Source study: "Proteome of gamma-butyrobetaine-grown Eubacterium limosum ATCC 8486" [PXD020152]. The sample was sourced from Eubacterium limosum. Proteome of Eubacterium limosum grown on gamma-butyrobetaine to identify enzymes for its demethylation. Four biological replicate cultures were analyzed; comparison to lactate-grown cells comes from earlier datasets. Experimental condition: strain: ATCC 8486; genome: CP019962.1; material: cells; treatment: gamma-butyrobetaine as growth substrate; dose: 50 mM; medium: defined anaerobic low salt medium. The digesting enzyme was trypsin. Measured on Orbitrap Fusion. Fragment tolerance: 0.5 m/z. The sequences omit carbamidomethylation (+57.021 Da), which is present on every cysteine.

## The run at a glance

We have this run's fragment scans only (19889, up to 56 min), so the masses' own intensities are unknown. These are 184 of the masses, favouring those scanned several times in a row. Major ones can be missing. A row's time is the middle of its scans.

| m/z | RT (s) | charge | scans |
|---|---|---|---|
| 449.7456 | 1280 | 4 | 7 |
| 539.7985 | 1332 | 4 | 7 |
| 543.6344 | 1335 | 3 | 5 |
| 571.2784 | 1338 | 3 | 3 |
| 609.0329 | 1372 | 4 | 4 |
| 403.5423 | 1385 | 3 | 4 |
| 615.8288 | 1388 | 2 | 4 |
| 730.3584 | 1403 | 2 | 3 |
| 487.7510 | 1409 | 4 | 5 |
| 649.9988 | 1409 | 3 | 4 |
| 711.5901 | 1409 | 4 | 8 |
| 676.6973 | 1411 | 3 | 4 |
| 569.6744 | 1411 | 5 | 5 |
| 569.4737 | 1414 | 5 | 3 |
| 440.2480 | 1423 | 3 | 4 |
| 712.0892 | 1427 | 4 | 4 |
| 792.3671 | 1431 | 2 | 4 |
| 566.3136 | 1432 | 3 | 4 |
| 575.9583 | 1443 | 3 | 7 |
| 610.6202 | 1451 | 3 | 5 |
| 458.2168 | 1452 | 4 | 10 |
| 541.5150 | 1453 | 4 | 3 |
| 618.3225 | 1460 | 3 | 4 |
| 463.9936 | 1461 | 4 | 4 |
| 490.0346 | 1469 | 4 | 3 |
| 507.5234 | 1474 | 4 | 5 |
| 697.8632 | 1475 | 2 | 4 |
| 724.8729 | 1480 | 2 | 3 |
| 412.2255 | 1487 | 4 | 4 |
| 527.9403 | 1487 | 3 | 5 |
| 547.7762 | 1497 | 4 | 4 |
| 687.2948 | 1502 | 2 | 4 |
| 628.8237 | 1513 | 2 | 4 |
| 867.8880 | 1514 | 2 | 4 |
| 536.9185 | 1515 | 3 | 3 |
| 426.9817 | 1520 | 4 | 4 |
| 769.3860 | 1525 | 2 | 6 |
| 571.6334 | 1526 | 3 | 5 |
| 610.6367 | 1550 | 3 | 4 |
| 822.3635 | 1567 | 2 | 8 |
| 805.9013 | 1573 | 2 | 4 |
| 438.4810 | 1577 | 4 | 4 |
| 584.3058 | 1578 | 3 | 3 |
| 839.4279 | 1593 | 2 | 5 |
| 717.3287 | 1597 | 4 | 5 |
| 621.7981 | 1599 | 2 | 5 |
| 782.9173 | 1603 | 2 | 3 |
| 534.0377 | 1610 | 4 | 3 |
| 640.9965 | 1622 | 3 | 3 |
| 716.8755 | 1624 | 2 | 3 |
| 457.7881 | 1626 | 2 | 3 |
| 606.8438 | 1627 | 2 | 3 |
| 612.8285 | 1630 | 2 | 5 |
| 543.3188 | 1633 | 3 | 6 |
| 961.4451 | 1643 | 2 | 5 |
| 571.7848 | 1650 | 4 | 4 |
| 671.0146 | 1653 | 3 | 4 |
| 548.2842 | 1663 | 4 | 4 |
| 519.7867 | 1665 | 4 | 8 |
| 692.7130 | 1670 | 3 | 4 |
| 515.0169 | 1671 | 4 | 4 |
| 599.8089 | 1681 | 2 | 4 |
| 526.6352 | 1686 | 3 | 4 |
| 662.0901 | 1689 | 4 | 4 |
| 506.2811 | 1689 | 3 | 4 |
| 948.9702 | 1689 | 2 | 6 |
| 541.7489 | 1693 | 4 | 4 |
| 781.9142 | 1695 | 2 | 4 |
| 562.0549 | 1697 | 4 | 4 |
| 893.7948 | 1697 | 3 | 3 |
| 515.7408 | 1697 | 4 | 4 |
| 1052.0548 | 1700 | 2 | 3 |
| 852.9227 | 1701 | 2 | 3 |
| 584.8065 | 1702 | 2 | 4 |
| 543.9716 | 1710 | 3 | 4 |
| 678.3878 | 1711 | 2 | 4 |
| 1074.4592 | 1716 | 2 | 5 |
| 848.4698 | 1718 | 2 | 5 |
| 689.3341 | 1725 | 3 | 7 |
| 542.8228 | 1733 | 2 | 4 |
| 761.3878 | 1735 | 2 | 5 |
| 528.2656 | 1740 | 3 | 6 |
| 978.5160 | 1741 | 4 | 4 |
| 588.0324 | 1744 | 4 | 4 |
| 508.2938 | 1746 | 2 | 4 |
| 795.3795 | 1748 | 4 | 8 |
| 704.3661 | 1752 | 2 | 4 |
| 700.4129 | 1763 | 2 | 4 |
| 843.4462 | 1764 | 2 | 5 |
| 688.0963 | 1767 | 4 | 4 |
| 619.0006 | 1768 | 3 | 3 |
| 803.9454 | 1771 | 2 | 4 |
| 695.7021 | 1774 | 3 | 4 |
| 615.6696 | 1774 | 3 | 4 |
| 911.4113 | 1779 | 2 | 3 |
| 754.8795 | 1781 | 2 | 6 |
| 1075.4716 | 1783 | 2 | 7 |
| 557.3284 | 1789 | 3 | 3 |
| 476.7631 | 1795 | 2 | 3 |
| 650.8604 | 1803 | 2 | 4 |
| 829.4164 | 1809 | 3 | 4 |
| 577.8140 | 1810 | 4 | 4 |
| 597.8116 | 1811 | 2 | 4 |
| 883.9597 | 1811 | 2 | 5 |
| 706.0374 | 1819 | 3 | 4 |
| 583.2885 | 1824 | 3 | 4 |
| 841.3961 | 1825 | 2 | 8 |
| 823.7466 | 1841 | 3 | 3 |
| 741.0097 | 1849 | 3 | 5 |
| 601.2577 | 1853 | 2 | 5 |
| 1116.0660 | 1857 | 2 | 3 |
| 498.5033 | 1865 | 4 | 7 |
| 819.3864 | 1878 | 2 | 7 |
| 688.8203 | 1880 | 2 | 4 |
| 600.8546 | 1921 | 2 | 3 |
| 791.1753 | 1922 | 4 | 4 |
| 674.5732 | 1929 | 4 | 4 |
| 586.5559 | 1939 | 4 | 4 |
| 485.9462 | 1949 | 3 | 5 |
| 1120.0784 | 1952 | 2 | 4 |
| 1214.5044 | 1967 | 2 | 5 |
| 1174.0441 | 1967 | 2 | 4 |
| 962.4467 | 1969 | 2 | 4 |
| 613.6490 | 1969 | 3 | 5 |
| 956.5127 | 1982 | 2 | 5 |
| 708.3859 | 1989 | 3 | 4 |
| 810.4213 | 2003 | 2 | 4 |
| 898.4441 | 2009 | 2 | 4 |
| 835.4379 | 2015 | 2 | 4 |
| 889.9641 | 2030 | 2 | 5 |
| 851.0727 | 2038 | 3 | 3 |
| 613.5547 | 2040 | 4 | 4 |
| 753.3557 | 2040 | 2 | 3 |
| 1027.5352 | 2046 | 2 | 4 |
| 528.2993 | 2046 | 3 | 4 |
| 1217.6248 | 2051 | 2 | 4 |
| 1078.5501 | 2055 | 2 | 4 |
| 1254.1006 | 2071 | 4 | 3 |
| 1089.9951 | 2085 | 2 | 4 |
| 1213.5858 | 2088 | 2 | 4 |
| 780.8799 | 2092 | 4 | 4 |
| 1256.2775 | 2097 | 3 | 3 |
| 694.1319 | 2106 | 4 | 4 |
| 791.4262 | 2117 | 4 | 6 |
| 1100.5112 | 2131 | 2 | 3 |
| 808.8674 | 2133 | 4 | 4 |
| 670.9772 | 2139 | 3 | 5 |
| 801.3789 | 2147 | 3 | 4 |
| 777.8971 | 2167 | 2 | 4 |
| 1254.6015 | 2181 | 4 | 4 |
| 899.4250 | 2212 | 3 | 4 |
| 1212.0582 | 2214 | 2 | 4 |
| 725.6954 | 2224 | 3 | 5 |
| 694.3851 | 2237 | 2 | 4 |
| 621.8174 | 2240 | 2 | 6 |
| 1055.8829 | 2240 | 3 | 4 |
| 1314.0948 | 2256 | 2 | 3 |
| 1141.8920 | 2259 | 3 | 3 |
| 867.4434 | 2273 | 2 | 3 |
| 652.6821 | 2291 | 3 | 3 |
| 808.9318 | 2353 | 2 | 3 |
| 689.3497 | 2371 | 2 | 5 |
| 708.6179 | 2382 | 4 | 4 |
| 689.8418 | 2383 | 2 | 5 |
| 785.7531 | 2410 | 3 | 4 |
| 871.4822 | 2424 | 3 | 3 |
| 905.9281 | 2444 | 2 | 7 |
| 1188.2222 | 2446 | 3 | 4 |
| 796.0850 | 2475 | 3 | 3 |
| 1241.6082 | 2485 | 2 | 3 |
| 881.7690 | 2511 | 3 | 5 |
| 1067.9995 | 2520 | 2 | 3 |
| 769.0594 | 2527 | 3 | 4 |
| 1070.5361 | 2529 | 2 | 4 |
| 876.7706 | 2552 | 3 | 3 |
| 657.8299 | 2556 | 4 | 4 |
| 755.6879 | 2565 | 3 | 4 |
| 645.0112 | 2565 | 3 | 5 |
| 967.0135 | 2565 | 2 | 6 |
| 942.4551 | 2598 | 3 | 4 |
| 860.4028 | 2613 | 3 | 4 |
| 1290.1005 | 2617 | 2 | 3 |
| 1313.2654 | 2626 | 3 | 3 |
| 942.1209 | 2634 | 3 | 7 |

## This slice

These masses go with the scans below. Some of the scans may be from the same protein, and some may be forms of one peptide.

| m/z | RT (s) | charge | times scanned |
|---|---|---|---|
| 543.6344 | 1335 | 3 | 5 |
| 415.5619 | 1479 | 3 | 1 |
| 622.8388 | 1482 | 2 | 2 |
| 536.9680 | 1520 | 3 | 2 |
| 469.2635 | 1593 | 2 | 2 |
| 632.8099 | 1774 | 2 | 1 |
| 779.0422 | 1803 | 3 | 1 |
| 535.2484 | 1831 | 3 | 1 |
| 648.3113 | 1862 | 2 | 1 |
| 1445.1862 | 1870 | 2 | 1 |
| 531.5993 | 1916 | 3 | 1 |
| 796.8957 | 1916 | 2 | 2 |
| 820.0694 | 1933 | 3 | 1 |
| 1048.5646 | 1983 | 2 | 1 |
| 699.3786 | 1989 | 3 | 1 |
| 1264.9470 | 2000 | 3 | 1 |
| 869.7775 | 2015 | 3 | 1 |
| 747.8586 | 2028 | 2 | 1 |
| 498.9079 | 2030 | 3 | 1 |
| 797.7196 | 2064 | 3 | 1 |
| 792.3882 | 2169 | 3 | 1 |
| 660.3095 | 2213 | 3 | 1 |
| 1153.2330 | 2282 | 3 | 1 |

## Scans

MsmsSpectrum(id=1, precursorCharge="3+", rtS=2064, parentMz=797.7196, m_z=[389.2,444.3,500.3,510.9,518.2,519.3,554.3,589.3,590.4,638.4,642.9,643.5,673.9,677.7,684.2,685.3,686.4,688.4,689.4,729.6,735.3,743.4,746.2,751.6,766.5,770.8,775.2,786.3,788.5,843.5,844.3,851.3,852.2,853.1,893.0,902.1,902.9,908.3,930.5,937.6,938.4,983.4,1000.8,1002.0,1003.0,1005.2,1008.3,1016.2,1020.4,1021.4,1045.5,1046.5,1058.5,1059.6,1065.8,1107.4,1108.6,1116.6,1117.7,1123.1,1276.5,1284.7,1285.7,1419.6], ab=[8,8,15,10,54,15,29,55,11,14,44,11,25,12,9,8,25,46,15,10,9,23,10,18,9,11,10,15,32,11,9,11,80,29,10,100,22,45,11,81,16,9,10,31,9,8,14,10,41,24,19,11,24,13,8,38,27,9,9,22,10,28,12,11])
Peaks accounted for: 389.2 -> y3 +IEK, 518.2 -> y4 +E, 589.3 -> y5 +A, 688.4 -> y6 +V, 930.5 -> y8 +EL, 1045.5 -> y9 +D, 1116.6 -> y10 +A, 1284.7 -> y12 +PA, 642.9 -> y12++, 686.4 -> y13++ +S, 1020.4 -> b10, 1107.4 -> b11 +S, 554.3 -> b11++, 638.4 -> b13++ +PA, 673.9 -> b14++ +A, 852.2 -> b17++ +DEL, 937.6 -> b19++ +VA, 1002.0 -> b20++ +E, 1058.5 -> b21++ +I, 1123.1 -> b22++ +E, 500.3 -> y4-H2O, 843.5 -> b17-H2O++, 893.0 -> b18-H2O++ or y17-H2O++, 902.1 -> y17++ or b18++, 519.3 -> y4 isotope, 590.4 -> y5 isotope, 689.4 -> y6 isotope, 1021.4 -> b10 isotope, 1046.5 -> y9 isotope, 1108.6 -> b11 isotope, 1285.7 -> y12 isotope
Suggested sequence: VYGPDGGQM(+15.99)VSPAADELVAEIEK
P(correct): 0.90
Runners-up: none found

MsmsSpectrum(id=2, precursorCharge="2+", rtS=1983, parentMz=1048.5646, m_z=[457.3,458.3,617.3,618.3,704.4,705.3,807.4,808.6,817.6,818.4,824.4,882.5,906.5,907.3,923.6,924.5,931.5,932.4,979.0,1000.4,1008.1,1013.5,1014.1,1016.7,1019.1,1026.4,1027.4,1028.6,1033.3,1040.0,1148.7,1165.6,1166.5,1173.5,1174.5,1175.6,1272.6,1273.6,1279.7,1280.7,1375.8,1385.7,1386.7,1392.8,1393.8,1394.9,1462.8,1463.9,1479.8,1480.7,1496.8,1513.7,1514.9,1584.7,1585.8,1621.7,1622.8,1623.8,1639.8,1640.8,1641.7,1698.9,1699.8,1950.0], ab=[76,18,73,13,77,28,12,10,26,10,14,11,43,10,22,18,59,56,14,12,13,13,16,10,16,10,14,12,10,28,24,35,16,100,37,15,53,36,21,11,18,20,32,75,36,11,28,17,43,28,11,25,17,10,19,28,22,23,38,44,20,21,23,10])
Peaks accounted for: 457.3 -> y4, 617.3 -> y5 +C, 704.4 -> y6 +S, 817.6 -> y7 +I, 931.5 -> y8 +N, 1173.5 -> y10 +EL, 1272.6 -> y11 +V, 1385.7 -> y12 +L, 1513.7 -> y13 +Q, 1584.7 -> y14 +A, 1698.9 -> y15 +N, 824.4 -> b8, 923.6 -> b9 +V, 1165.6 -> b11 +EL, 1279.7 -> b12 +N, 1392.8 -> b13 +I, 1479.8 -> b14 +S, 1639.8 -> b15 +C, 1950.0 -> b18 +PNV, 1027.4 -> y9-NH3, 1496.8 -> y13-NH3, 807.4 -> b8-NH3, 1148.7 -> b11-NH3, 1375.8 -> b13-NH3, 1462.8 -> b14-NH3, 906.5 -> y16++ or b9-NH3, 458.3 -> y4 isotope, 618.3 -> y5 isotope, 705.3 -> y6 isotope, 818.4 -> y7 isotope, 1166.5 -> b11 isotope, 1174.5 -> y10 isotope, 1273.6 -> y11 isotope, 1280.7 -> b12 isotope, 1393.8 -> b13 isotope, 1463.9 -> b14-NH3 isotope, 1480.7 -> b14 isotope, 1514.9 -> y13 isotope, 1640.8 -> b15 isotope, 1699.8 -> y15 isotope
Suggested sequence: VNAINAQLVELNISCPNVK
P(correct): 0.99
Runners-up: none found

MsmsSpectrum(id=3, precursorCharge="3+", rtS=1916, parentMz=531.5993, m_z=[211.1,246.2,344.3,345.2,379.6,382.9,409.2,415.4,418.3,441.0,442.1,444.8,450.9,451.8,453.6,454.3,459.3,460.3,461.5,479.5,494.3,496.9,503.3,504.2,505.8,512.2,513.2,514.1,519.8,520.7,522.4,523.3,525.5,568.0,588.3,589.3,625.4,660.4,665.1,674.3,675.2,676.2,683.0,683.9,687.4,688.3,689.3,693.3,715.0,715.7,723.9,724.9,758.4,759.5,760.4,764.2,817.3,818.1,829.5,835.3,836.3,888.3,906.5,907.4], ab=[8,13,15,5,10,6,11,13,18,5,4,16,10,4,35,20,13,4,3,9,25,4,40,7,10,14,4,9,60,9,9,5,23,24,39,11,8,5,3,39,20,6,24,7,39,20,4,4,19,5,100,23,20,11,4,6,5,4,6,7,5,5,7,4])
Peaks accounted for: 246.2 -> y2 +VK, 459.3 -> y4 +NV, 588.3 -> y5 +E, 687.4 -> y6 +V, 758.4 -> y7 +A, 379.6 -> y7++, 829.5 -> y8 +A, 415.4 -> y8++, 450.9 -> y9++ +A, 683.0 -> y13++, 693.3 -> b6, 764.2 -> b7 +A, 835.3 -> b8 +A, 418.3 -> b8++, 906.5 -> b9 +A, 453.6 -> b9++, 503.3 -> b10++ +V, 674.3 -> b13++ +ENV, 723.9 -> b14++ +V, 211.1 -> b2-H2O, 512.2 -> b5-H2O, 817.3 -> b8-H2O, 409.2 -> b8-H2O++, 444.8 -> b9-H2O++, 494.3 -> b10-H2O++, 715.0 -> b14-H2O++, 344.3 -> y6++ or b3, 568.0 -> y11++ or b11++, 460.3 -> y4 isotope, 513.2 -> b5-H2O isotope, 589.3 -> y5 isotope, 688.3 -> y6 isotope, 759.5 -> y7 isotope, 836.3 -> b8 isotope, 907.4 -> b9 isotope
Suggested sequence: EVDDAYAAAVENVVK
P(correct): 0.99
Runners-up: none found

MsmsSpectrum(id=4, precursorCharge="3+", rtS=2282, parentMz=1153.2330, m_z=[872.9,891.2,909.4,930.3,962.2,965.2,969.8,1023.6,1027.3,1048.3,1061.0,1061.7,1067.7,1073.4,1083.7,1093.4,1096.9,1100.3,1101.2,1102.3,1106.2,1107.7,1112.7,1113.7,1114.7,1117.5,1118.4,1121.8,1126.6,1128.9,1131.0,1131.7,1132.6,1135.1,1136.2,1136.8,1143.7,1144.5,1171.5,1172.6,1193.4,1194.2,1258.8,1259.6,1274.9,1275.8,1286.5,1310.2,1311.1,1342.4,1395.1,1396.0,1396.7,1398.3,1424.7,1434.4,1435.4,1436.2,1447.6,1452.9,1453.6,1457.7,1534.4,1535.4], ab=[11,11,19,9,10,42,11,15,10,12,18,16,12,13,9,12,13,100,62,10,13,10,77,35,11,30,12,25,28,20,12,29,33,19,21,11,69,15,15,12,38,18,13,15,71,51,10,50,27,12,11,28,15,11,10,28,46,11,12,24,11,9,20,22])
Peaks accounted for: 872.9 -> y15++, 1100.3 -> y19++, 1143.7 -> y20++ +S, 1193.4 -> y21++ +V, 1274.9 -> y22++ +Y, 1310.2 -> y23++ +A, 1452.9 -> y26++ +DGL, 1534.4 -> y27++ +Y, 909.4 -> b8, 1171.5 -> b10 +YV, 1398.3 -> b24++, 1172.6 -> b10 isotope
Suggested sequence: EFIYDGLAYVSPGHYPELDQNCIIIDSISK selected as M+1
P(correct): 0.90
Runners-up: none found

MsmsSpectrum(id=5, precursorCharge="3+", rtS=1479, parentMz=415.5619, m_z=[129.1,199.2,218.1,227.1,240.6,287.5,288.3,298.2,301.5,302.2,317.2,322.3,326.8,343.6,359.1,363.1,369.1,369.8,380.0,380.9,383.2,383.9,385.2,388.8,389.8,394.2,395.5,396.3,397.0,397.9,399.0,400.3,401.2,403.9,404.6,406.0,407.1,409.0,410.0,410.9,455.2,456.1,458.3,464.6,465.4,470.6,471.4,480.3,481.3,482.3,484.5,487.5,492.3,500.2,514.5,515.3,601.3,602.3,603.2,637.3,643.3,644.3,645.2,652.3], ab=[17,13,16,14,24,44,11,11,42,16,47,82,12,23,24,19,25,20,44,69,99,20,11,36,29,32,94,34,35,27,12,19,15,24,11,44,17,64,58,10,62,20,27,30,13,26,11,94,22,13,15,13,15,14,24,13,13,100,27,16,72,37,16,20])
Peaks accounted for: 218.1 -> y2 +AK, 317.2 -> y3 +V, 480.3 -> y4 +Y, 643.3 -> y5 +Y, 322.3 -> y5++, 395.5 -> y6++ +F, 455.2 -> b5, 602.3 -> b6 +F, 301.5 -> b6++, 383.2 -> b7++ +Y, 514.5 -> b9++ +YV, 129.1 -> y1-H2O, 456.1 -> b5 isotope, 481.3 -> y4 isotope, 603.2 -> b6 isotope, 644.3 -> y5 isotope
Suggested sequence: KPTGAFYYVAK
P(correct): 0.99
Runners-up: none found

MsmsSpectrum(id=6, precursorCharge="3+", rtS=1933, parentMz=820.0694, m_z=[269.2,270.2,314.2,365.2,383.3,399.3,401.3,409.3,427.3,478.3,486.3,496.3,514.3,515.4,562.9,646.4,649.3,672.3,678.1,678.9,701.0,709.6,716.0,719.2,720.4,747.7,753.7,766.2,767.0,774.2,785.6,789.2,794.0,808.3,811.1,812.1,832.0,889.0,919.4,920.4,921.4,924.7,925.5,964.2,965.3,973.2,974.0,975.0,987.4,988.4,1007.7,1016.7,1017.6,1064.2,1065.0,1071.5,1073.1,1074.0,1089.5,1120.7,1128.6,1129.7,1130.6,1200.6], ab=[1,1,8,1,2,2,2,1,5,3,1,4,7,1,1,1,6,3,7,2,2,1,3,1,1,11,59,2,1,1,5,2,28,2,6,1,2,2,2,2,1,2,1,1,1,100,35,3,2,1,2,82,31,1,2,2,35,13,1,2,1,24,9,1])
Peaks accounted for: 987.4 -> y9, 889.0 -> y15++, 924.7 -> y16++ +A, 973.2 -> y17++ +P, 649.3 -> y17+++, 1016.7 -> y18++ +S, 678.1 -> y18+++, 1073.1 -> y19++ +L, 716.0 -> y19+++, 1129.7 -> y20++ +L, 753.7 -> y20+++, 314.2 -> b3 +TVL, 427.3 -> b4 +L, 514.3 -> b5 +S, 1007.7 -> y18-H2O++, 496.3 -> b5-H2O, 747.7 -> y20-H2O+++ or y20-NH3+++, 515.4 -> b5 isotope, 988.4 -> y9 isotope
Suggested sequence: TVLLSPANDFYIHPEDGADEVR
P(correct): 0.99
Runners-up: none found

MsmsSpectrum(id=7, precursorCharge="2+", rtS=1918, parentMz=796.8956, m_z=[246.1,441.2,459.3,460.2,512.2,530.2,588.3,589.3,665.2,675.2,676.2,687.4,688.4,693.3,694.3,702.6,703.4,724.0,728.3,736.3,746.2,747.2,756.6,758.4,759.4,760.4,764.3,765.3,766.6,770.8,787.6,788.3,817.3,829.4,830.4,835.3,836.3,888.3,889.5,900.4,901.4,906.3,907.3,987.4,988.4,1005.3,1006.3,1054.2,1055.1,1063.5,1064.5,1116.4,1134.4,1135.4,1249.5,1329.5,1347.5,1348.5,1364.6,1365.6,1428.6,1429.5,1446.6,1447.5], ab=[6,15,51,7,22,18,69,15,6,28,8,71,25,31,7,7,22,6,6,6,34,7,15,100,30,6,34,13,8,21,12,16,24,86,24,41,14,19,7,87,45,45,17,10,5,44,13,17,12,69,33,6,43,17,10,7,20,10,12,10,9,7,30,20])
Same neutral mass as scan 3, in a different charge state and at about the same time. The peaks in common include scan 3's b8, b9, y2, y4, y5, y6, y7 and y8.
Peaks accounted for: 246.1 -> y2 +VK, 459.3 -> y4 +NV, 588.3 -> y5 +E, 687.4 -> y6 +V, 758.4 -> y7 +A, 829.4 -> y8 +A, 900.4 -> y9 +A, 1063.5 -> y10 +Y, 1249.5 -> y12 +DA, 1364.6 -> y13 +D, 530.2 -> b5, 693.3 -> b6 +Y, 764.3 -> b7 +A, 835.3 -> b8 +A, 906.3 -> b9 +A, 1005.3 -> b10 +V, 1134.4 -> b11 +E, 1347.5 -> b13 +NV, 1446.6 -> b14 +V, 512.2 -> b5-H2O, 675.2 -> b6-H2O, 746.2 -> b7-H2O, 817.3 -> b8-H2O, 888.3 -> b9-H2O, 987.4 -> b10-H2O, 1116.4 -> b11-H2O, 1329.5 -> b13-H2O, 1428.6 -> b14-H2O, 665.2 -> a6, 736.3 -> a7, 441.2 -> b4-H2O or y4-H2O, 460.2 -> y4 isotope, 589.3 -> y5 isotope, 688.4 -> y6 isotope, 694.3 -> b6 isotope, 759.4 -> y7 isotope, 765.3 -> b7 isotope, 830.4 -> y8 isotope, 836.3 -> b8 isotope, 889.5 -> b9-H2O isotope, 901.4 -> y9 isotope, 907.3 -> b9 isotope, 988.4 -> b10-H2O isotope, 1006.3 -> b10 isotope, 1064.5 -> y10 isotope, 1135.4 -> b11 isotope, 1348.5 -> b13 isotope, 1365.6 -> y13 isotope, 1447.5 -> b14 isotope
Suggested sequence: EVDDAYAAAVENVVK
P(correct): 0.99
Runners-up: none found

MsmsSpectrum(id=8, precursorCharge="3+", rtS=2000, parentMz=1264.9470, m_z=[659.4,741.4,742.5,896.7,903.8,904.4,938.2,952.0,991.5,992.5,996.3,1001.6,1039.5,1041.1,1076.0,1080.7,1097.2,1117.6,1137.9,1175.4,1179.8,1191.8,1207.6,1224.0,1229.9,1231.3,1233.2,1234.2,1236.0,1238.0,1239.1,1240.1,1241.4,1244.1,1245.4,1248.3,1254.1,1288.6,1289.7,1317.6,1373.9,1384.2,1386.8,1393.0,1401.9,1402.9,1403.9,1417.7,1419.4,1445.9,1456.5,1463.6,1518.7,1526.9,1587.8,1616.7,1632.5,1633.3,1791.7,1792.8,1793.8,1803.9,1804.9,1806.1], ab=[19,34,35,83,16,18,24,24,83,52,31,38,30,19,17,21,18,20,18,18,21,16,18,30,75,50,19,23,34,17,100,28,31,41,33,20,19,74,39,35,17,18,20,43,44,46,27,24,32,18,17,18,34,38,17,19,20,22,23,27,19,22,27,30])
Peaks accounted for: 741.4 -> y6, 991.5 -> y8 +SY, 1191.8 -> y10 +TV, 1288.6 -> y11 +P, 1791.7 -> y16, 896.7 -> y16++, 1239.1 -> y22++, 1117.6 -> b10, 1317.6 -> b12 +TV, 659.4 -> b12++, 1616.7 -> b15 +VAE, 1001.6 -> b18++ +QEQ, 1179.8 -> b22++, 1401.9 -> b26++, 1526.9 -> b28++ +SY, 1632.5 -> b30++ +PN, 1417.7 -> y12-H2O, 1041.1 -> b19-H2O++, 904.4 -> y7 or b8, 992.5 -> y8 isotope, 1289.7 -> y11 isotope, 1792.8 -> y16 isotope
Suggested sequence: VLDDLGYKNVTVVAEQEQPDGSFPTVSYPNPEER
P(correct): 0.90
Runners-up: none found

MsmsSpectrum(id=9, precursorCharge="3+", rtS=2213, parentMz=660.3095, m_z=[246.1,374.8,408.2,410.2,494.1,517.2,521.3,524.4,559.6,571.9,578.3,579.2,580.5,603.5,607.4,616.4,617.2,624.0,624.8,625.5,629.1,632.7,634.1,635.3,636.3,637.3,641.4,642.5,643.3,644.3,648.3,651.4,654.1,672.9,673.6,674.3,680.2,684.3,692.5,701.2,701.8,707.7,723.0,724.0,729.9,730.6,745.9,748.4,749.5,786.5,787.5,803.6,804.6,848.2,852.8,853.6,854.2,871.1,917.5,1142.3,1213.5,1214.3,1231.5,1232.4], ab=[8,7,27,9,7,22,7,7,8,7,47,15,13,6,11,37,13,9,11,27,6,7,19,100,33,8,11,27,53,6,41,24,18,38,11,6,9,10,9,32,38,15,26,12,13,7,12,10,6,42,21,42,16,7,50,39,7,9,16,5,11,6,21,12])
Peaks accounted for: 408.2 -> y3 +CTK, 521.3 -> y4 +L, 578.3 -> y5 +G, 635.3 -> y6 +G, 748.4 -> y7 +L, 374.8 -> y7++, 410.2 -> y8++ +A, 559.6 -> y11++ +DLA, 641.4 -> y12++ +Y, 723.0 -> y13++ +Y, 580.5 -> b9++, 1231.5 -> b10 +A, 616.4 -> b10++, 672.9 -> b11++ +L, 701.2 -> b12++ +G, 729.9 -> b13++ +G, 786.5 -> b14++ +L, 517.2 -> b4-H2O, 680.2 -> b5-H2O, 571.9 -> b9-H2O++, 1213.5 -> b10-H2O, 607.4 -> b10-H2O++, 692.5 -> b12-H2O++, 579.2 -> y5 isotope, 636.3 -> y6 isotope, 749.5 -> y7 isotope, 1214.3 -> b10-H2O isotope, 1232.4 -> b10 isotope
Suggested sequence: EFEEYYDLAALGGLCTK
P(correct): 0.99
Runners-up: none found

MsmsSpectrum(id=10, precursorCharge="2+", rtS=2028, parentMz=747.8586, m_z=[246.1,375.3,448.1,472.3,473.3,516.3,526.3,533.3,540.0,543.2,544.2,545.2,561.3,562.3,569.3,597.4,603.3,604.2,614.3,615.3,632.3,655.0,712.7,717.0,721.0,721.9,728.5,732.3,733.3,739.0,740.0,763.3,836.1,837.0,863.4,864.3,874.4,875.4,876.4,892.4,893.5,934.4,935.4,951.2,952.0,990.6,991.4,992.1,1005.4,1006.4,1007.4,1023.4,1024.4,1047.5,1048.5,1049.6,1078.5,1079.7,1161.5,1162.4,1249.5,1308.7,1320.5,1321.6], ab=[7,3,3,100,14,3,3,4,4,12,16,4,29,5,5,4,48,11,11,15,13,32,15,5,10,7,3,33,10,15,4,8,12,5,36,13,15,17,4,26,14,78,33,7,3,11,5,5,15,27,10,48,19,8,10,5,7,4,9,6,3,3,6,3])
Peaks accounted for: 246.1 -> y2 +AR, 375.3 -> y3 +E, 472.3 -> y4 +P, 603.3 -> y5 +M, 732.3 -> y6 +E, 863.4 -> y7 +M, 934.4 -> y8 +A, 1047.5 -> y9 +I, 1161.5 -> y10 +N, 1308.7 -> y11 +F, 655.0 -> y11++, 448.1 -> b4, 561.3 -> b5 +I, 632.3 -> b6 +A, 763.3 -> b7 +M, 892.4 -> b8 +E, 1023.4 -> b9 +M, 1249.5 -> b11 +PE, 1320.5 -> b12 +A, 543.2 -> b5-H2O, 544.2 -> b5-NH3, 614.3 -> b6-H2O, 615.3 -> b6-NH3, 874.4 -> b8-H2O, 875.4 -> b8-NH3, 1005.4 -> b9-H2O, 1006.4 -> b9-NH3, 533.3 -> a5, 739.0 -> precursor-H2O++, 473.3 -> y4 isotope, 545.2 -> b5-NH3 isotope, 562.3 -> b5 isotope, 604.2 -> y5 isotope, 733.3 -> y6 isotope, 864.3 -> y7 isotope, 876.4 -> b8-NH3 isotope, 893.5 -> b8 isotope, 935.4 -> y8 isotope, 1007.4 -> b9-NH3 isotope, 1024.4 -> b9 isotope, 1162.4 -> y10 isotope, 1321.6 -> b12 isotope
Suggested sequence: SVFNIAMEMPEAR
P(correct): 0.99
Runners-up: none found

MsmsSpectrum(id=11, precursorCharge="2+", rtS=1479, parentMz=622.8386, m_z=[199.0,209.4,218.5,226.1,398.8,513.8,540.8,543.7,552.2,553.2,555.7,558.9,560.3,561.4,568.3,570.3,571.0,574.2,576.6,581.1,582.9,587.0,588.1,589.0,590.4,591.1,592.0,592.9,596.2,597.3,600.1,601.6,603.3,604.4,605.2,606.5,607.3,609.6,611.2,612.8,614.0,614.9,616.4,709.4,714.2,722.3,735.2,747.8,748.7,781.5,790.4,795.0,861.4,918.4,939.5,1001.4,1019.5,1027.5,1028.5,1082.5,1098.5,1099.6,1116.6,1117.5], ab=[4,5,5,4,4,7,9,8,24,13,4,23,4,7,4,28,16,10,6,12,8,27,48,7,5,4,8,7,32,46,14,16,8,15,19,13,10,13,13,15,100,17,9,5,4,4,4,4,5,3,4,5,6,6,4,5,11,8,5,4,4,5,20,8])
Peaks accounted for: 790.4 -> y6, 861.4 -> y7 +A, 918.4 -> y8 +G, 1019.5 -> y9 +T, 1116.6 -> y10 +P, 558.9 -> y10++, 226.1 -> b2 +KP, 1027.5 -> b9, 1001.4 -> y9-H2O, 1099.6 -> y10-NH3, 614.0 -> precursor-H2O++, 1028.5 -> b9 isotope, 1117.5 -> y10 isotope
Suggested sequence: KPTGAFYYVAK
P(correct): 0.99
Runners-up: none found

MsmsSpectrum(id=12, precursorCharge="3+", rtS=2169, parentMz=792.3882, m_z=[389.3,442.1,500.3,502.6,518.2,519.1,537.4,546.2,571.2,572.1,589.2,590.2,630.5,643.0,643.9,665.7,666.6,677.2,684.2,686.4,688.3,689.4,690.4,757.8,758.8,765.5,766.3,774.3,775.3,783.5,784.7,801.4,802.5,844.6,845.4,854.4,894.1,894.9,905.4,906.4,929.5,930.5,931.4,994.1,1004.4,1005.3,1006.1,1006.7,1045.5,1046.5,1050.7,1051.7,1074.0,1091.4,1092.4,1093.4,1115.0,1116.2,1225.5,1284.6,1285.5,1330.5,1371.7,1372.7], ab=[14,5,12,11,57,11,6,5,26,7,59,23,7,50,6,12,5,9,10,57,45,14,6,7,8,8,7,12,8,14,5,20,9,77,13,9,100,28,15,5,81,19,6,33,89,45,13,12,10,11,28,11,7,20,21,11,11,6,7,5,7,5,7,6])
Compared with scan 1, the neutral mass is about 15.99 Da lighter. The peaks in common include scan 1's y3, y4, y6, y8, y9, y12, y12++ and y13++. Shifted by that mass, divided by the ion's charge: that scan's b10 to 1004.4, b11 to 1091.4, b11++ to 546.2, b13++ to 630.5, b14++ to 665.7.
Peaks accounted for: 389.3 -> y3 +IEK, 518.2 -> y4 +E, 688.3 -> y6 +VA, 801.4 -> y7 +L, 930.5 -> y8 +E, 1045.5 -> y9 +D, 1284.6 -> y12 +PAA, 643.0 -> y12++, 1371.7 -> y13 +S, 686.4 -> y13++, 774.3 -> b8, 905.4 -> b9 +M, 1004.4 -> b10 +V, 1091.4 -> b11 +S, 546.2 -> b11++, 630.5 -> b13++ +PA, 1330.5 -> b14 +A, 665.7 -> b14++, 844.6 -> b17++ +DEL, 929.5 -> b19++ +VA, 994.1 -> b20++ +E, 1050.7 -> b21++ +I, 1115.0 -> b22++ +E, 500.3 -> y4-H2O, 783.5 -> y7-H2O, 537.4 -> b11-H2O++, 571.2 -> b6-H2O or y5-H2O, 589.2 -> y5 or b6, 894.1 -> y17++ or b18++, 519.1 -> y4 isotope, 689.4 -> y6 isotope, 802.5 -> y7 isotope, 906.4 -> b9 isotope, 931.4 -> y8 isotope, 1005.3 -> b10 isotope, 1372.7 -> y13 isotope
Suggested sequence: VYGPDGGQMVSPAADELVAEIEK
P(correct): 0.99
Runners-up: none found

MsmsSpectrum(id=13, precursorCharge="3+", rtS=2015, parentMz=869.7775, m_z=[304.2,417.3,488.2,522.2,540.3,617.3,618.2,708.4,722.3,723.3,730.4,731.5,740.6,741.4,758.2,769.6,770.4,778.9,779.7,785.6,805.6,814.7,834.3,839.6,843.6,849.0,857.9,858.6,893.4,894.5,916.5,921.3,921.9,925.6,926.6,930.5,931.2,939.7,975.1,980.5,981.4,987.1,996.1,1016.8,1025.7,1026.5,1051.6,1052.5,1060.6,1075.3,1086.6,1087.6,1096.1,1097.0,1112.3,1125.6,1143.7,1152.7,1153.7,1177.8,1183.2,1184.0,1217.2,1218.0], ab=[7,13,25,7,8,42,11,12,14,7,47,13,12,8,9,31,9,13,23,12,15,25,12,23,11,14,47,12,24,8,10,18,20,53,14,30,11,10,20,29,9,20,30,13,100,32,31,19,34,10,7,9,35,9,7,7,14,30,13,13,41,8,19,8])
Peaks accounted for: 304.2 -> y2 +ER, 417.3 -> y3 +I, 488.2 -> y4 +A, 617.3 -> y5 +E, 730.4 -> y6 +L, 893.4 -> y7 +Y, 980.5 -> y8 +S, 1051.6 -> y9 +A, 769.6 -> y14++, 925.6 -> y17++ +VNV, 975.1 -> y18++ +V, 1025.7 -> y19++ +T, 1075.3 -> y20++ +V, 1125.6 -> y21++ +T, 1183.2 -> y22++ +D, 778.9 -> b15++, 814.7 -> b16++ +A, 857.9 -> b17++ +S, 939.7 -> b18++ +Y, 996.1 -> b19++ +L, 1060.6 -> b20++ +E, 1096.1 -> b21++ +A, 1152.7 -> b22++ +I, 1217.2 -> b23++ +E, 916.5 -> y17-H2O++, 540.3 -> b5-H2O, 805.6 -> b16-H2O++, 849.0 -> b17-H2O++, 930.5 -> b18-H2O++, 987.1 -> b19-H2O++, 1143.7 -> b22-H2O++, 618.2 -> y5 isotope, 731.5 -> y6 isotope, 894.5 -> y7 isotope, 981.4 -> y8 isotope, 1052.5 -> y9 isotope
Suggested sequence: EIDTVTVVNVGGKDEASYLEAIER
P(correct): 0.99
Runners-up: none found

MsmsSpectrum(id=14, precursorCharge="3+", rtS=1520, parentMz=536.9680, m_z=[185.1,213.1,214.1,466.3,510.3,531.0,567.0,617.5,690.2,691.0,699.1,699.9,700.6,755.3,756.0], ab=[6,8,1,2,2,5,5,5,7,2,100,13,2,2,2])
Peaks accounted for: 567.0 -> y11++, 617.5 -> y12++ +T, 699.1 -> y13++ +Y, 466.3 -> y13+++, 213.1 -> b2 +VI, 185.1 -> a2, 531.0 -> precursor-H2O+++
Suggested sequence: VIYTPIHGSGNVPVR
P(correct): 0.90
Runners-up: none found

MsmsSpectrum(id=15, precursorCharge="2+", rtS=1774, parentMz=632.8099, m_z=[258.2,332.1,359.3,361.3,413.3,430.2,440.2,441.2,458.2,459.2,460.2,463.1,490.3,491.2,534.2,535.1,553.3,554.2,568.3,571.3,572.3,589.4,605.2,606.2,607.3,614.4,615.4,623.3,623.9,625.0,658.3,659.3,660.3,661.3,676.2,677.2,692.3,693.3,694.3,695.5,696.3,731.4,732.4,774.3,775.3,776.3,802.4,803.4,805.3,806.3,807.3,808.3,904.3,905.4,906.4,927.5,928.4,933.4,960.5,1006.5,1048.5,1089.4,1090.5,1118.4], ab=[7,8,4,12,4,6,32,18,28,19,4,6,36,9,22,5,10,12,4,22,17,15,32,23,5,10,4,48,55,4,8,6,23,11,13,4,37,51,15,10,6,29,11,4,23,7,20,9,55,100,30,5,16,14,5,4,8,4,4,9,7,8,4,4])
Peaks accounted for: 361.3 -> y3 +TLK, 490.3 -> y4 +E, 589.4 -> y5 +V, 660.3 -> y6 +A, 731.4 -> y7 +A, 802.4 -> y8 +A, 933.4 -> y9 +M, 1048.5 -> y10 +D, 332.1 -> b3 +DTD, 463.1 -> b4 +M, 534.2 -> b5 +A, 605.2 -> b6 +A, 676.2 -> b7 +A, 775.3 -> b8 +V, 904.3 -> b9 +E, 1118.4 -> b11 +TL, 571.3 -> y5-H2O, 658.3 -> b7-H2O, 623.9 -> precursor-H2O++, 491.2 -> y4 isotope, 535.1 -> b5 isotope, 661.3 -> y6 isotope, 677.2 -> b7 isotope, 732.4 -> y7 isotope, 776.3 -> b8 isotope, 803.4 -> y8 isotope
Suggested sequence: DTDMAAAVETLK
P(correct): 0.99
Runners-up: none found

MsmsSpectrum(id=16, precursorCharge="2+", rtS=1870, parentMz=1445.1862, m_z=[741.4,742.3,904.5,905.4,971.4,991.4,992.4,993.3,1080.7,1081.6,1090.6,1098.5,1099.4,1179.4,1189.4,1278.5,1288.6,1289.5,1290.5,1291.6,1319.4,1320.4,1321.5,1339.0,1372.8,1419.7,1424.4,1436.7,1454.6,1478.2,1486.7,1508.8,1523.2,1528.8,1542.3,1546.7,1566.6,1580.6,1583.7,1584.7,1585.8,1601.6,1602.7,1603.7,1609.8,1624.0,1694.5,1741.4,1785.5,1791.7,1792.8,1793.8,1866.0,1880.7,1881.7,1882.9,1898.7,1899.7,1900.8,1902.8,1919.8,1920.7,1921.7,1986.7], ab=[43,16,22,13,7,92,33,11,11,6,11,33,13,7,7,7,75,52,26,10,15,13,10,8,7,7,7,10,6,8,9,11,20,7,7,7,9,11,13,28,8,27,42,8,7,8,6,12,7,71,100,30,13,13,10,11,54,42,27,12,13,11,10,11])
Compared with scan 8, the neutral mass is about 903.46 Da lighter. The peaks in common include that scan's y6, y8, y11 and y16.
Peaks accounted for: 741.4 -> y6, 904.5 -> y7 +Y, 991.4 -> y8 +S, 1090.6 -> y9 +V, 1288.6 -> y11 +PT, 1694.5 -> y15, 1791.7 -> y16 +P, 1919.8 -> y17 +Q, 1339.0 -> y24++, 1098.5 -> b10, 1454.6 -> b14, 1601.6 -> b15 +F, 1898.7 -> b18 +PTV, 1902.8 -> y17-NH3, 1583.7 -> b15-H2O, 1584.7 -> b15-NH3, 1880.7 -> b18-H2O, 742.3 -> y6 isotope, 905.4 -> y7 isotope, 992.4 -> y8 isotope, 1099.4 -> b10 isotope, 1289.5 -> y11 isotope, 1585.8 -> b15-NH3 isotope, 1881.7 -> b18-H2O isotope, 1899.7 -> b18 isotope, 1920.7 -> y17 isotope
Suggested sequence: NVTVVAEQEQPDGSFPTVSYPNPEER
P(correct): 0.90
Runners-up: none found

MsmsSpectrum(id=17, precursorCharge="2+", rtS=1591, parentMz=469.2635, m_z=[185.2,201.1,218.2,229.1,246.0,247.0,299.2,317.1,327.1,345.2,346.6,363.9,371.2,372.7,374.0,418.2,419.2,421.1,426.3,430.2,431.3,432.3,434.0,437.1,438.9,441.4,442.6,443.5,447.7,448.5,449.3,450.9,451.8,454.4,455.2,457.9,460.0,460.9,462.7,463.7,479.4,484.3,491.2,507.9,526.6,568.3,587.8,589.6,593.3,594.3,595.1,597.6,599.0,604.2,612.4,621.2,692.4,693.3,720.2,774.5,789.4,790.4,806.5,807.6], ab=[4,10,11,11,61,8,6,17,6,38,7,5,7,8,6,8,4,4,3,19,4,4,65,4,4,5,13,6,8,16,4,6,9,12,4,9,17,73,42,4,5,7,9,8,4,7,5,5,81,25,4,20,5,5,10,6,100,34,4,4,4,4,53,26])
Peaks accounted for: 218.2 -> y2 +AK, 430.2 -> y4 +IV, 593.3 -> y5 +Y, 692.4 -> y6 +V, 806.5 -> y7 +N, 246.0 -> b2 +MN, 345.2 -> b3 +V, 621.2 -> b5 +YI, 201.1 -> y2-NH3, 299.2 -> y3-H2O, 789.4 -> y7-NH3, 229.1 -> b2-NH3, 327.1 -> b3-H2O, 491.2 -> b4-NH3, 604.2 -> b5-NH3, 317.1 -> y3 or a3, 460.0 -> precursor-H2O++, 431.3 -> y4 isotope, 594.3 -> y5 isotope, 693.3 -> y6 isotope, 807.6 -> y7 isotope
Suggested sequence: MNVYIVAK
P(correct): 0.99
Runners-up: none found

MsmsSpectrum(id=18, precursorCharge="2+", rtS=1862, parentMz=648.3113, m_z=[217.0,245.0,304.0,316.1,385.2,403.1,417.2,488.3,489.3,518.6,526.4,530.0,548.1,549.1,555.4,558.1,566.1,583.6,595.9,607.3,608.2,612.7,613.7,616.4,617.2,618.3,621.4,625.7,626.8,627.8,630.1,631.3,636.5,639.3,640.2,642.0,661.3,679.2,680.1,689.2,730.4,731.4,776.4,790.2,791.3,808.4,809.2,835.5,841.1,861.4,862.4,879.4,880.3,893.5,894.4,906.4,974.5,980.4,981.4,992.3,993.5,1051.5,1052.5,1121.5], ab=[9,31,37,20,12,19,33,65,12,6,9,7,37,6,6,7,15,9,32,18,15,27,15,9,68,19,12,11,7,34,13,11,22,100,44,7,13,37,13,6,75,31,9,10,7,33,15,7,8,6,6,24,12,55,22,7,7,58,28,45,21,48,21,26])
Relative to scan 13, this peptide measures about 1311.70 Da lighter. Shared peaks include scan 13's y2, y3, y4, y5, y6, y7, y8 and y9.
Peaks accounted for: 304.0 -> y2 +ER, 417.2 -> y3 +I, 488.3 -> y4 +A, 617.2 -> y5 +E, 730.4 -> y6 +L, 893.5 -> y7 +Y, 980.4 -> y8 +S, 1051.5 -> y9 +A, 526.4 -> y9++, 245.0 -> b2 +DE, 316.1 -> b3 +A, 403.1 -> b4 +S, 566.1 -> b5 +Y, 679.2 -> b6 +L, 808.4 -> b7 +E, 879.4 -> b8 +A, 992.3 -> b9 +I, 1121.5 -> b10 +E, 548.1 -> b5-H2O, 661.3 -> b6-H2O, 790.2 -> b7-H2O, 861.4 -> b8-H2O, 974.5 -> b9-H2O, 217.0 -> a2, 639.3 -> precursor-H2O++, 489.3 -> y4 isotope, 549.1 -> b5-H2O isotope, 618.3 -> y5 isotope, 680.1 -> b6 isotope, 731.4 -> y6 isotope, 809.2 -> b7 isotope, 880.3 -> b8 isotope, 894.4 -> y7 isotope, 981.4 -> y8 isotope, 993.5 -> b9 isotope, 1052.5 -> y9 isotope
Suggested sequence: DEASYLEAIER
P(correct): 0.99
Runners-up: none found

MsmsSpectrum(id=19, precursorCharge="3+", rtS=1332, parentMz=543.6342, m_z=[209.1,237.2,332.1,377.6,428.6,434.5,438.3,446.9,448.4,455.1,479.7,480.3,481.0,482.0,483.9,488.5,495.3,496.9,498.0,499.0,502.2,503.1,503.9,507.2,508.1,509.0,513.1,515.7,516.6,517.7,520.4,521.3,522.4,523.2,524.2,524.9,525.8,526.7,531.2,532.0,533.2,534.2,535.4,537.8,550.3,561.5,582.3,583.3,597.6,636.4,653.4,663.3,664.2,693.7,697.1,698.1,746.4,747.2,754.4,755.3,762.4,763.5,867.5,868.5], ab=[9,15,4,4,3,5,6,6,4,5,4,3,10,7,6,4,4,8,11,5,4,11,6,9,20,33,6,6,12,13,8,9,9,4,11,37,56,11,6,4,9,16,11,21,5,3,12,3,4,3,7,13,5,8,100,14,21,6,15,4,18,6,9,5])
Peaks accounted for: 495.3 -> y4, 582.3 -> y5 +S, 653.4 -> y6 +A, 754.4 -> y7 +T, 867.5 -> y8 +I, 483.9 -> y9++ +V, 697.1 -> y15++, 746.4 -> y16++ +V, 498.0 -> y16+++, 237.2 -> b2 +HV, 550.3 -> b7, 663.3 -> b8 +I, 332.1 -> b8++, 762.4 -> b9 +V, 438.3 -> b10++ +I, 524.2 -> b12++ +TA, 209.1 -> a2, 537.8 -> precursor-H2O+++, 583.3 -> y5 isotope, 664.2 -> b8 isotope, 755.3 -> y7 isotope, 763.5 -> b9 isotope, 868.5 -> y8 isotope
Suggested sequence: HVGAAGGIVITASHNPK
P(correct): 0.99
Runners-up: none found

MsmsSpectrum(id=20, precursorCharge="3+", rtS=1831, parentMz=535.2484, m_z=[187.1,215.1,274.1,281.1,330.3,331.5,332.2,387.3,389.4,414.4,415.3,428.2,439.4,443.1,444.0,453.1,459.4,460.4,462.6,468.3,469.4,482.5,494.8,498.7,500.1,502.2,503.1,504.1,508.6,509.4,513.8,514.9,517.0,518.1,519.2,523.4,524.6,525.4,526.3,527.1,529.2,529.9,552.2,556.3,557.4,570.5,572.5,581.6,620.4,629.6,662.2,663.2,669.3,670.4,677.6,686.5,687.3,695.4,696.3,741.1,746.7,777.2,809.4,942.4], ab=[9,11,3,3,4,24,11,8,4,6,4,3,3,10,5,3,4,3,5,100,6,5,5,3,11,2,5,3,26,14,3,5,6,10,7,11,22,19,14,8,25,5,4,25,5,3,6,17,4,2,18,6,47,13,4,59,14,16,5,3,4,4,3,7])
Peaks accounted for: 662.2 -> y5, 331.5 -> y5++, 777.2 -> y6 +D, 468.3 -> y8++ +GT, 524.6 -> y9++ +I, 581.6 -> y10++ +I, 695.4 -> y12++ +DI, 215.1 -> b2 +DV, 443.1 -> b4 +DI, 556.3 -> b5 +I, 669.3 -> b6 +I, 942.4 -> b9 +GTD, 686.5 -> y12-H2O++, 809.4 -> b8-H2O, 187.1 -> a2, 529.2 -> precursor-H2O+++, 557.4 -> b5 isotope, 663.2 -> y5 isotope, 670.4 -> b6 isotope
Suggested sequence: DVDIIIGTDPDCDR
P(correct): 0.99
Runners-up: none found

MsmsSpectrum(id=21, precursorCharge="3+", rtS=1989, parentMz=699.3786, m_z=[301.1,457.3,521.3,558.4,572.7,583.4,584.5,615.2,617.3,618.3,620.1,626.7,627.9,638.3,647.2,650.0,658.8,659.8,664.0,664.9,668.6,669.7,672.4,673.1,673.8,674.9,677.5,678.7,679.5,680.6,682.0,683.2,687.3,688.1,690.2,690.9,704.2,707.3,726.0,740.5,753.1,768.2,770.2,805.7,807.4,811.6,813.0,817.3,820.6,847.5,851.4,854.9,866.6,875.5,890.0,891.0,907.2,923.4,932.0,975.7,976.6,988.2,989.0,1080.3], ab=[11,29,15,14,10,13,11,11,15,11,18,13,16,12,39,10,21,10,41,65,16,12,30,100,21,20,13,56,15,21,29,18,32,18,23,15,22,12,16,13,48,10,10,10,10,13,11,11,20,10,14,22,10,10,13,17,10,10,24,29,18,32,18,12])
The same neutral mass as scan 2, in a different charge state and at about the same time. Shared peaks include that scan's y4, y5, y6 and y7.
Peaks accounted for: 457.3 -> y4, 617.3 -> y5 +C, 704.2 -> y6 +S, 817.3 -> y7 +I, 740.5 -> b14++, 820.6 -> b15++ +C, 975.7 -> b18++ +PNV, 583.4 -> b6 or b11++
Suggested sequence: VNAINAQLVELNISCPNVK
P(correct): 0.90
Runners-up: none found

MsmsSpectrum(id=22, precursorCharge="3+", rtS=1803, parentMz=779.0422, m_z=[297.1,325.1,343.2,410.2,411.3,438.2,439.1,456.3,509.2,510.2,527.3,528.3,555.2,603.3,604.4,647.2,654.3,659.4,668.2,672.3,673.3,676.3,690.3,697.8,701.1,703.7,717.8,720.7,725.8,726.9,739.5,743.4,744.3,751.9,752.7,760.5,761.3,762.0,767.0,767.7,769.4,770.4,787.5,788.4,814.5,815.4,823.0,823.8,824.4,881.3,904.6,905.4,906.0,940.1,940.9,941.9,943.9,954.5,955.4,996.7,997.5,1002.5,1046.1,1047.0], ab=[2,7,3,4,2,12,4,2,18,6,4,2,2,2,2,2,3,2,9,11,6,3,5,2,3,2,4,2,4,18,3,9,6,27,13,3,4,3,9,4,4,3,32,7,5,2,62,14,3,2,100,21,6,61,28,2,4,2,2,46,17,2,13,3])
Peaks accounted for: 751.9 -> y13++, 787.5 -> y14++ +A, 823.0 -> y15++ +A, 904.6 -> y16++ +Y, 940.1 -> y17++ +A, 996.7 -> y18++ +L, 1046.1 -> y19++ +V, 343.2 -> b3 +ENV, 456.3 -> b4 +L, 527.3 -> b5 +A, 690.3 -> b6 +Y, 761.3 -> b7 +A, 325.1 -> b3-H2O, 438.2 -> b4-H2O, 509.2 -> b5-H2O, 672.3 -> b6-H2O, 743.4 -> b7-H2O or y13-NH3++
Suggested sequence: ENVLAYAAPEGENALREEACK selected as M+1
P(correct): 0.90
Runners-up: none found

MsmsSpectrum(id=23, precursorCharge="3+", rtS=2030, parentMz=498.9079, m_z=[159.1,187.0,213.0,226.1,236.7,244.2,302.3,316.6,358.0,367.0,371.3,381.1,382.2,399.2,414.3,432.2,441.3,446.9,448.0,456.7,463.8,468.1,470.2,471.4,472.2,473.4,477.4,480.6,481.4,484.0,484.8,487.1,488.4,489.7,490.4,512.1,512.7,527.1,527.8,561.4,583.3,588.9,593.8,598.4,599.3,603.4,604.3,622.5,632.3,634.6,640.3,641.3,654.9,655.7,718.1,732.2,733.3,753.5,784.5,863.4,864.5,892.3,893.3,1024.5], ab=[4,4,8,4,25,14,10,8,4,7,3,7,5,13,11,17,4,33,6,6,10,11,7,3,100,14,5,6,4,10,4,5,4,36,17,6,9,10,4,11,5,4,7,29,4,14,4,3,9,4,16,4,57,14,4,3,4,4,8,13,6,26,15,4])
Same neutral mass as scan 10, in a different charge state and at about the same time. Recurring here: scan 10's b5, b6, b8, y4, y5, y7 and y11++.
Peaks accounted for: 472.2 -> y4, 236.7 -> y4++, 603.4 -> y5 +M, 302.3 -> y5++, 367.0 -> y6++ +E, 863.4 -> y7 +M, 432.2 -> y7++, 468.1 -> y8++ +A, 654.9 -> y11++ +FNI, 187.0 -> b2 +SV, 561.4 -> b5 +FNI, 632.3 -> b6 +A, 892.3 -> b8 +ME, 446.9 -> b8++, 512.7 -> b9++ +M, 159.1 -> a2, 473.4 -> y4 isotope, 604.3 -> y5 isotope, 864.5 -> y7 isotope, 893.3 -> b8 isotope
Suggested sequence: SVFNIAMEMPEAR
P(correct): 0.99
Runners-up: none found

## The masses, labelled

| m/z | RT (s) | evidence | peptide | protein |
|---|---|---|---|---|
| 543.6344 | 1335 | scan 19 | HVGAAGGIVITASHNPK | Phosphoglucomutase (A0AAC9W2L6) |
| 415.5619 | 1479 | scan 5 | KPTGAFYYVAK | Aminotransferase (A0ABT5UWU0) |
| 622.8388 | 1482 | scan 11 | KPTGAFYYVAK | Aminotransferase (A0ABT5UWU0) |
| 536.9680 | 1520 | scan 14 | VIYTPIHGSGNVPVR | Phosphoglucomutase (A0AAC9W2L6) |
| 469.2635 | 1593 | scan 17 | MNVYIVAK | Phosphoglucomutase (A0AAC9W2L6) |
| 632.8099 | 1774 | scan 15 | DTDMAAAVETLK | Aminotransferase (A0ABT5UWU0) |
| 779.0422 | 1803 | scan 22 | ENVLAYAAPEGENALREEACK selected as M+1 | Aminotransferase (A0ABT5UWU0) |
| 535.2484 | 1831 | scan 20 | DVDIIIGTDPDCDR | Phosphoglucomutase (A0AAC9W2L6) |
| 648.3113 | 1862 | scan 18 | DEASYLEAIER | pyrD |
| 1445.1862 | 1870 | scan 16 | NVTVVAEQEQPDGSFPTVSYPNPEER | Phosphoglucomutase (A0AAC9W2L6) |
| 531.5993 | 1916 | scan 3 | EVDDAYAAAVENVVK | Phosphoglucomutase (A0AAC9W2L6) |
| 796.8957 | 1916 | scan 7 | EVDDAYAAAVENVVK | Phosphoglucomutase (A0AAC9W2L6) |
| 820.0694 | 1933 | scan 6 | TVLLSPANDFYIHPEDGADEVR | Aminotransferase (A0ABT5UWU0) |
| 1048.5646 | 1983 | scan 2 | VNAINAQLVELNISCPNVK | pyrD |
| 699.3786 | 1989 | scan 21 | VNAINAQLVELNISCPNVK | pyrD |
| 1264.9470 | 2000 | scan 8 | VLDDLGYKNVTVVAEQEQPDGSFPTVSYPNPEER | Phosphoglucomutase (A0AAC9W2L6) |
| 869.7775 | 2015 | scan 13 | EIDTVTVVNVGGKDEASYLEAIER | pyrD |
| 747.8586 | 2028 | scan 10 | SVFNIAMEMPEAR | Phosphoglucomutase (A0AAC9W2L6) |
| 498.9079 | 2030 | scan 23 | SVFNIAMEMPEAR | Phosphoglucomutase (A0AAC9W2L6) |
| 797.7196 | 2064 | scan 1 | VYGPDGGQM(+15.99)VSPAADELVAEIEK | Phosphoglucomutase (A0AAC9W2L6) |
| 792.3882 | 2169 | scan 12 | VYGPDGGQMVSPAADELVAEIEK | Phosphoglucomutase (A0AAC9W2L6) |
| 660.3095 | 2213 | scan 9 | EFEEYYDLAALGGLCTK | pyrD |
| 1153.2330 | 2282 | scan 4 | EFIYDGLAYVSPGHYPELDQNCIIIDSISK selected as M+1 | Aminotransferase (A0ABT5UWU0) |

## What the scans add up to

- Scans 1, 3, 7, 8, 10, 12, 14, 16, 17, 19, 20 and 23: 9 peptides of Phosphoglucomutase (B2M23_05965, A0AAC9W2L6). These scans cover residues 59-66, 133-149, 156-178, 205-219, 228-242 and 244-304 of its 567 residues.
- Scans 2, 9, 13, 18 and 21: 4 peptides of Dihydroorotate dehydrogenase (pyrD, A0AAC9QSY9). These scans cover residues 30-46 and 92-134 of its 302 residues.
- Scans 4, 5, 6, 11, 15 and 22: 5 peptides of Aminotransferase (PTZ04_19405, A0ABT5UWU0). These scans cover residues 57-77, 206-235, 315-325, 348-369 and 376-387 of its 402 residues.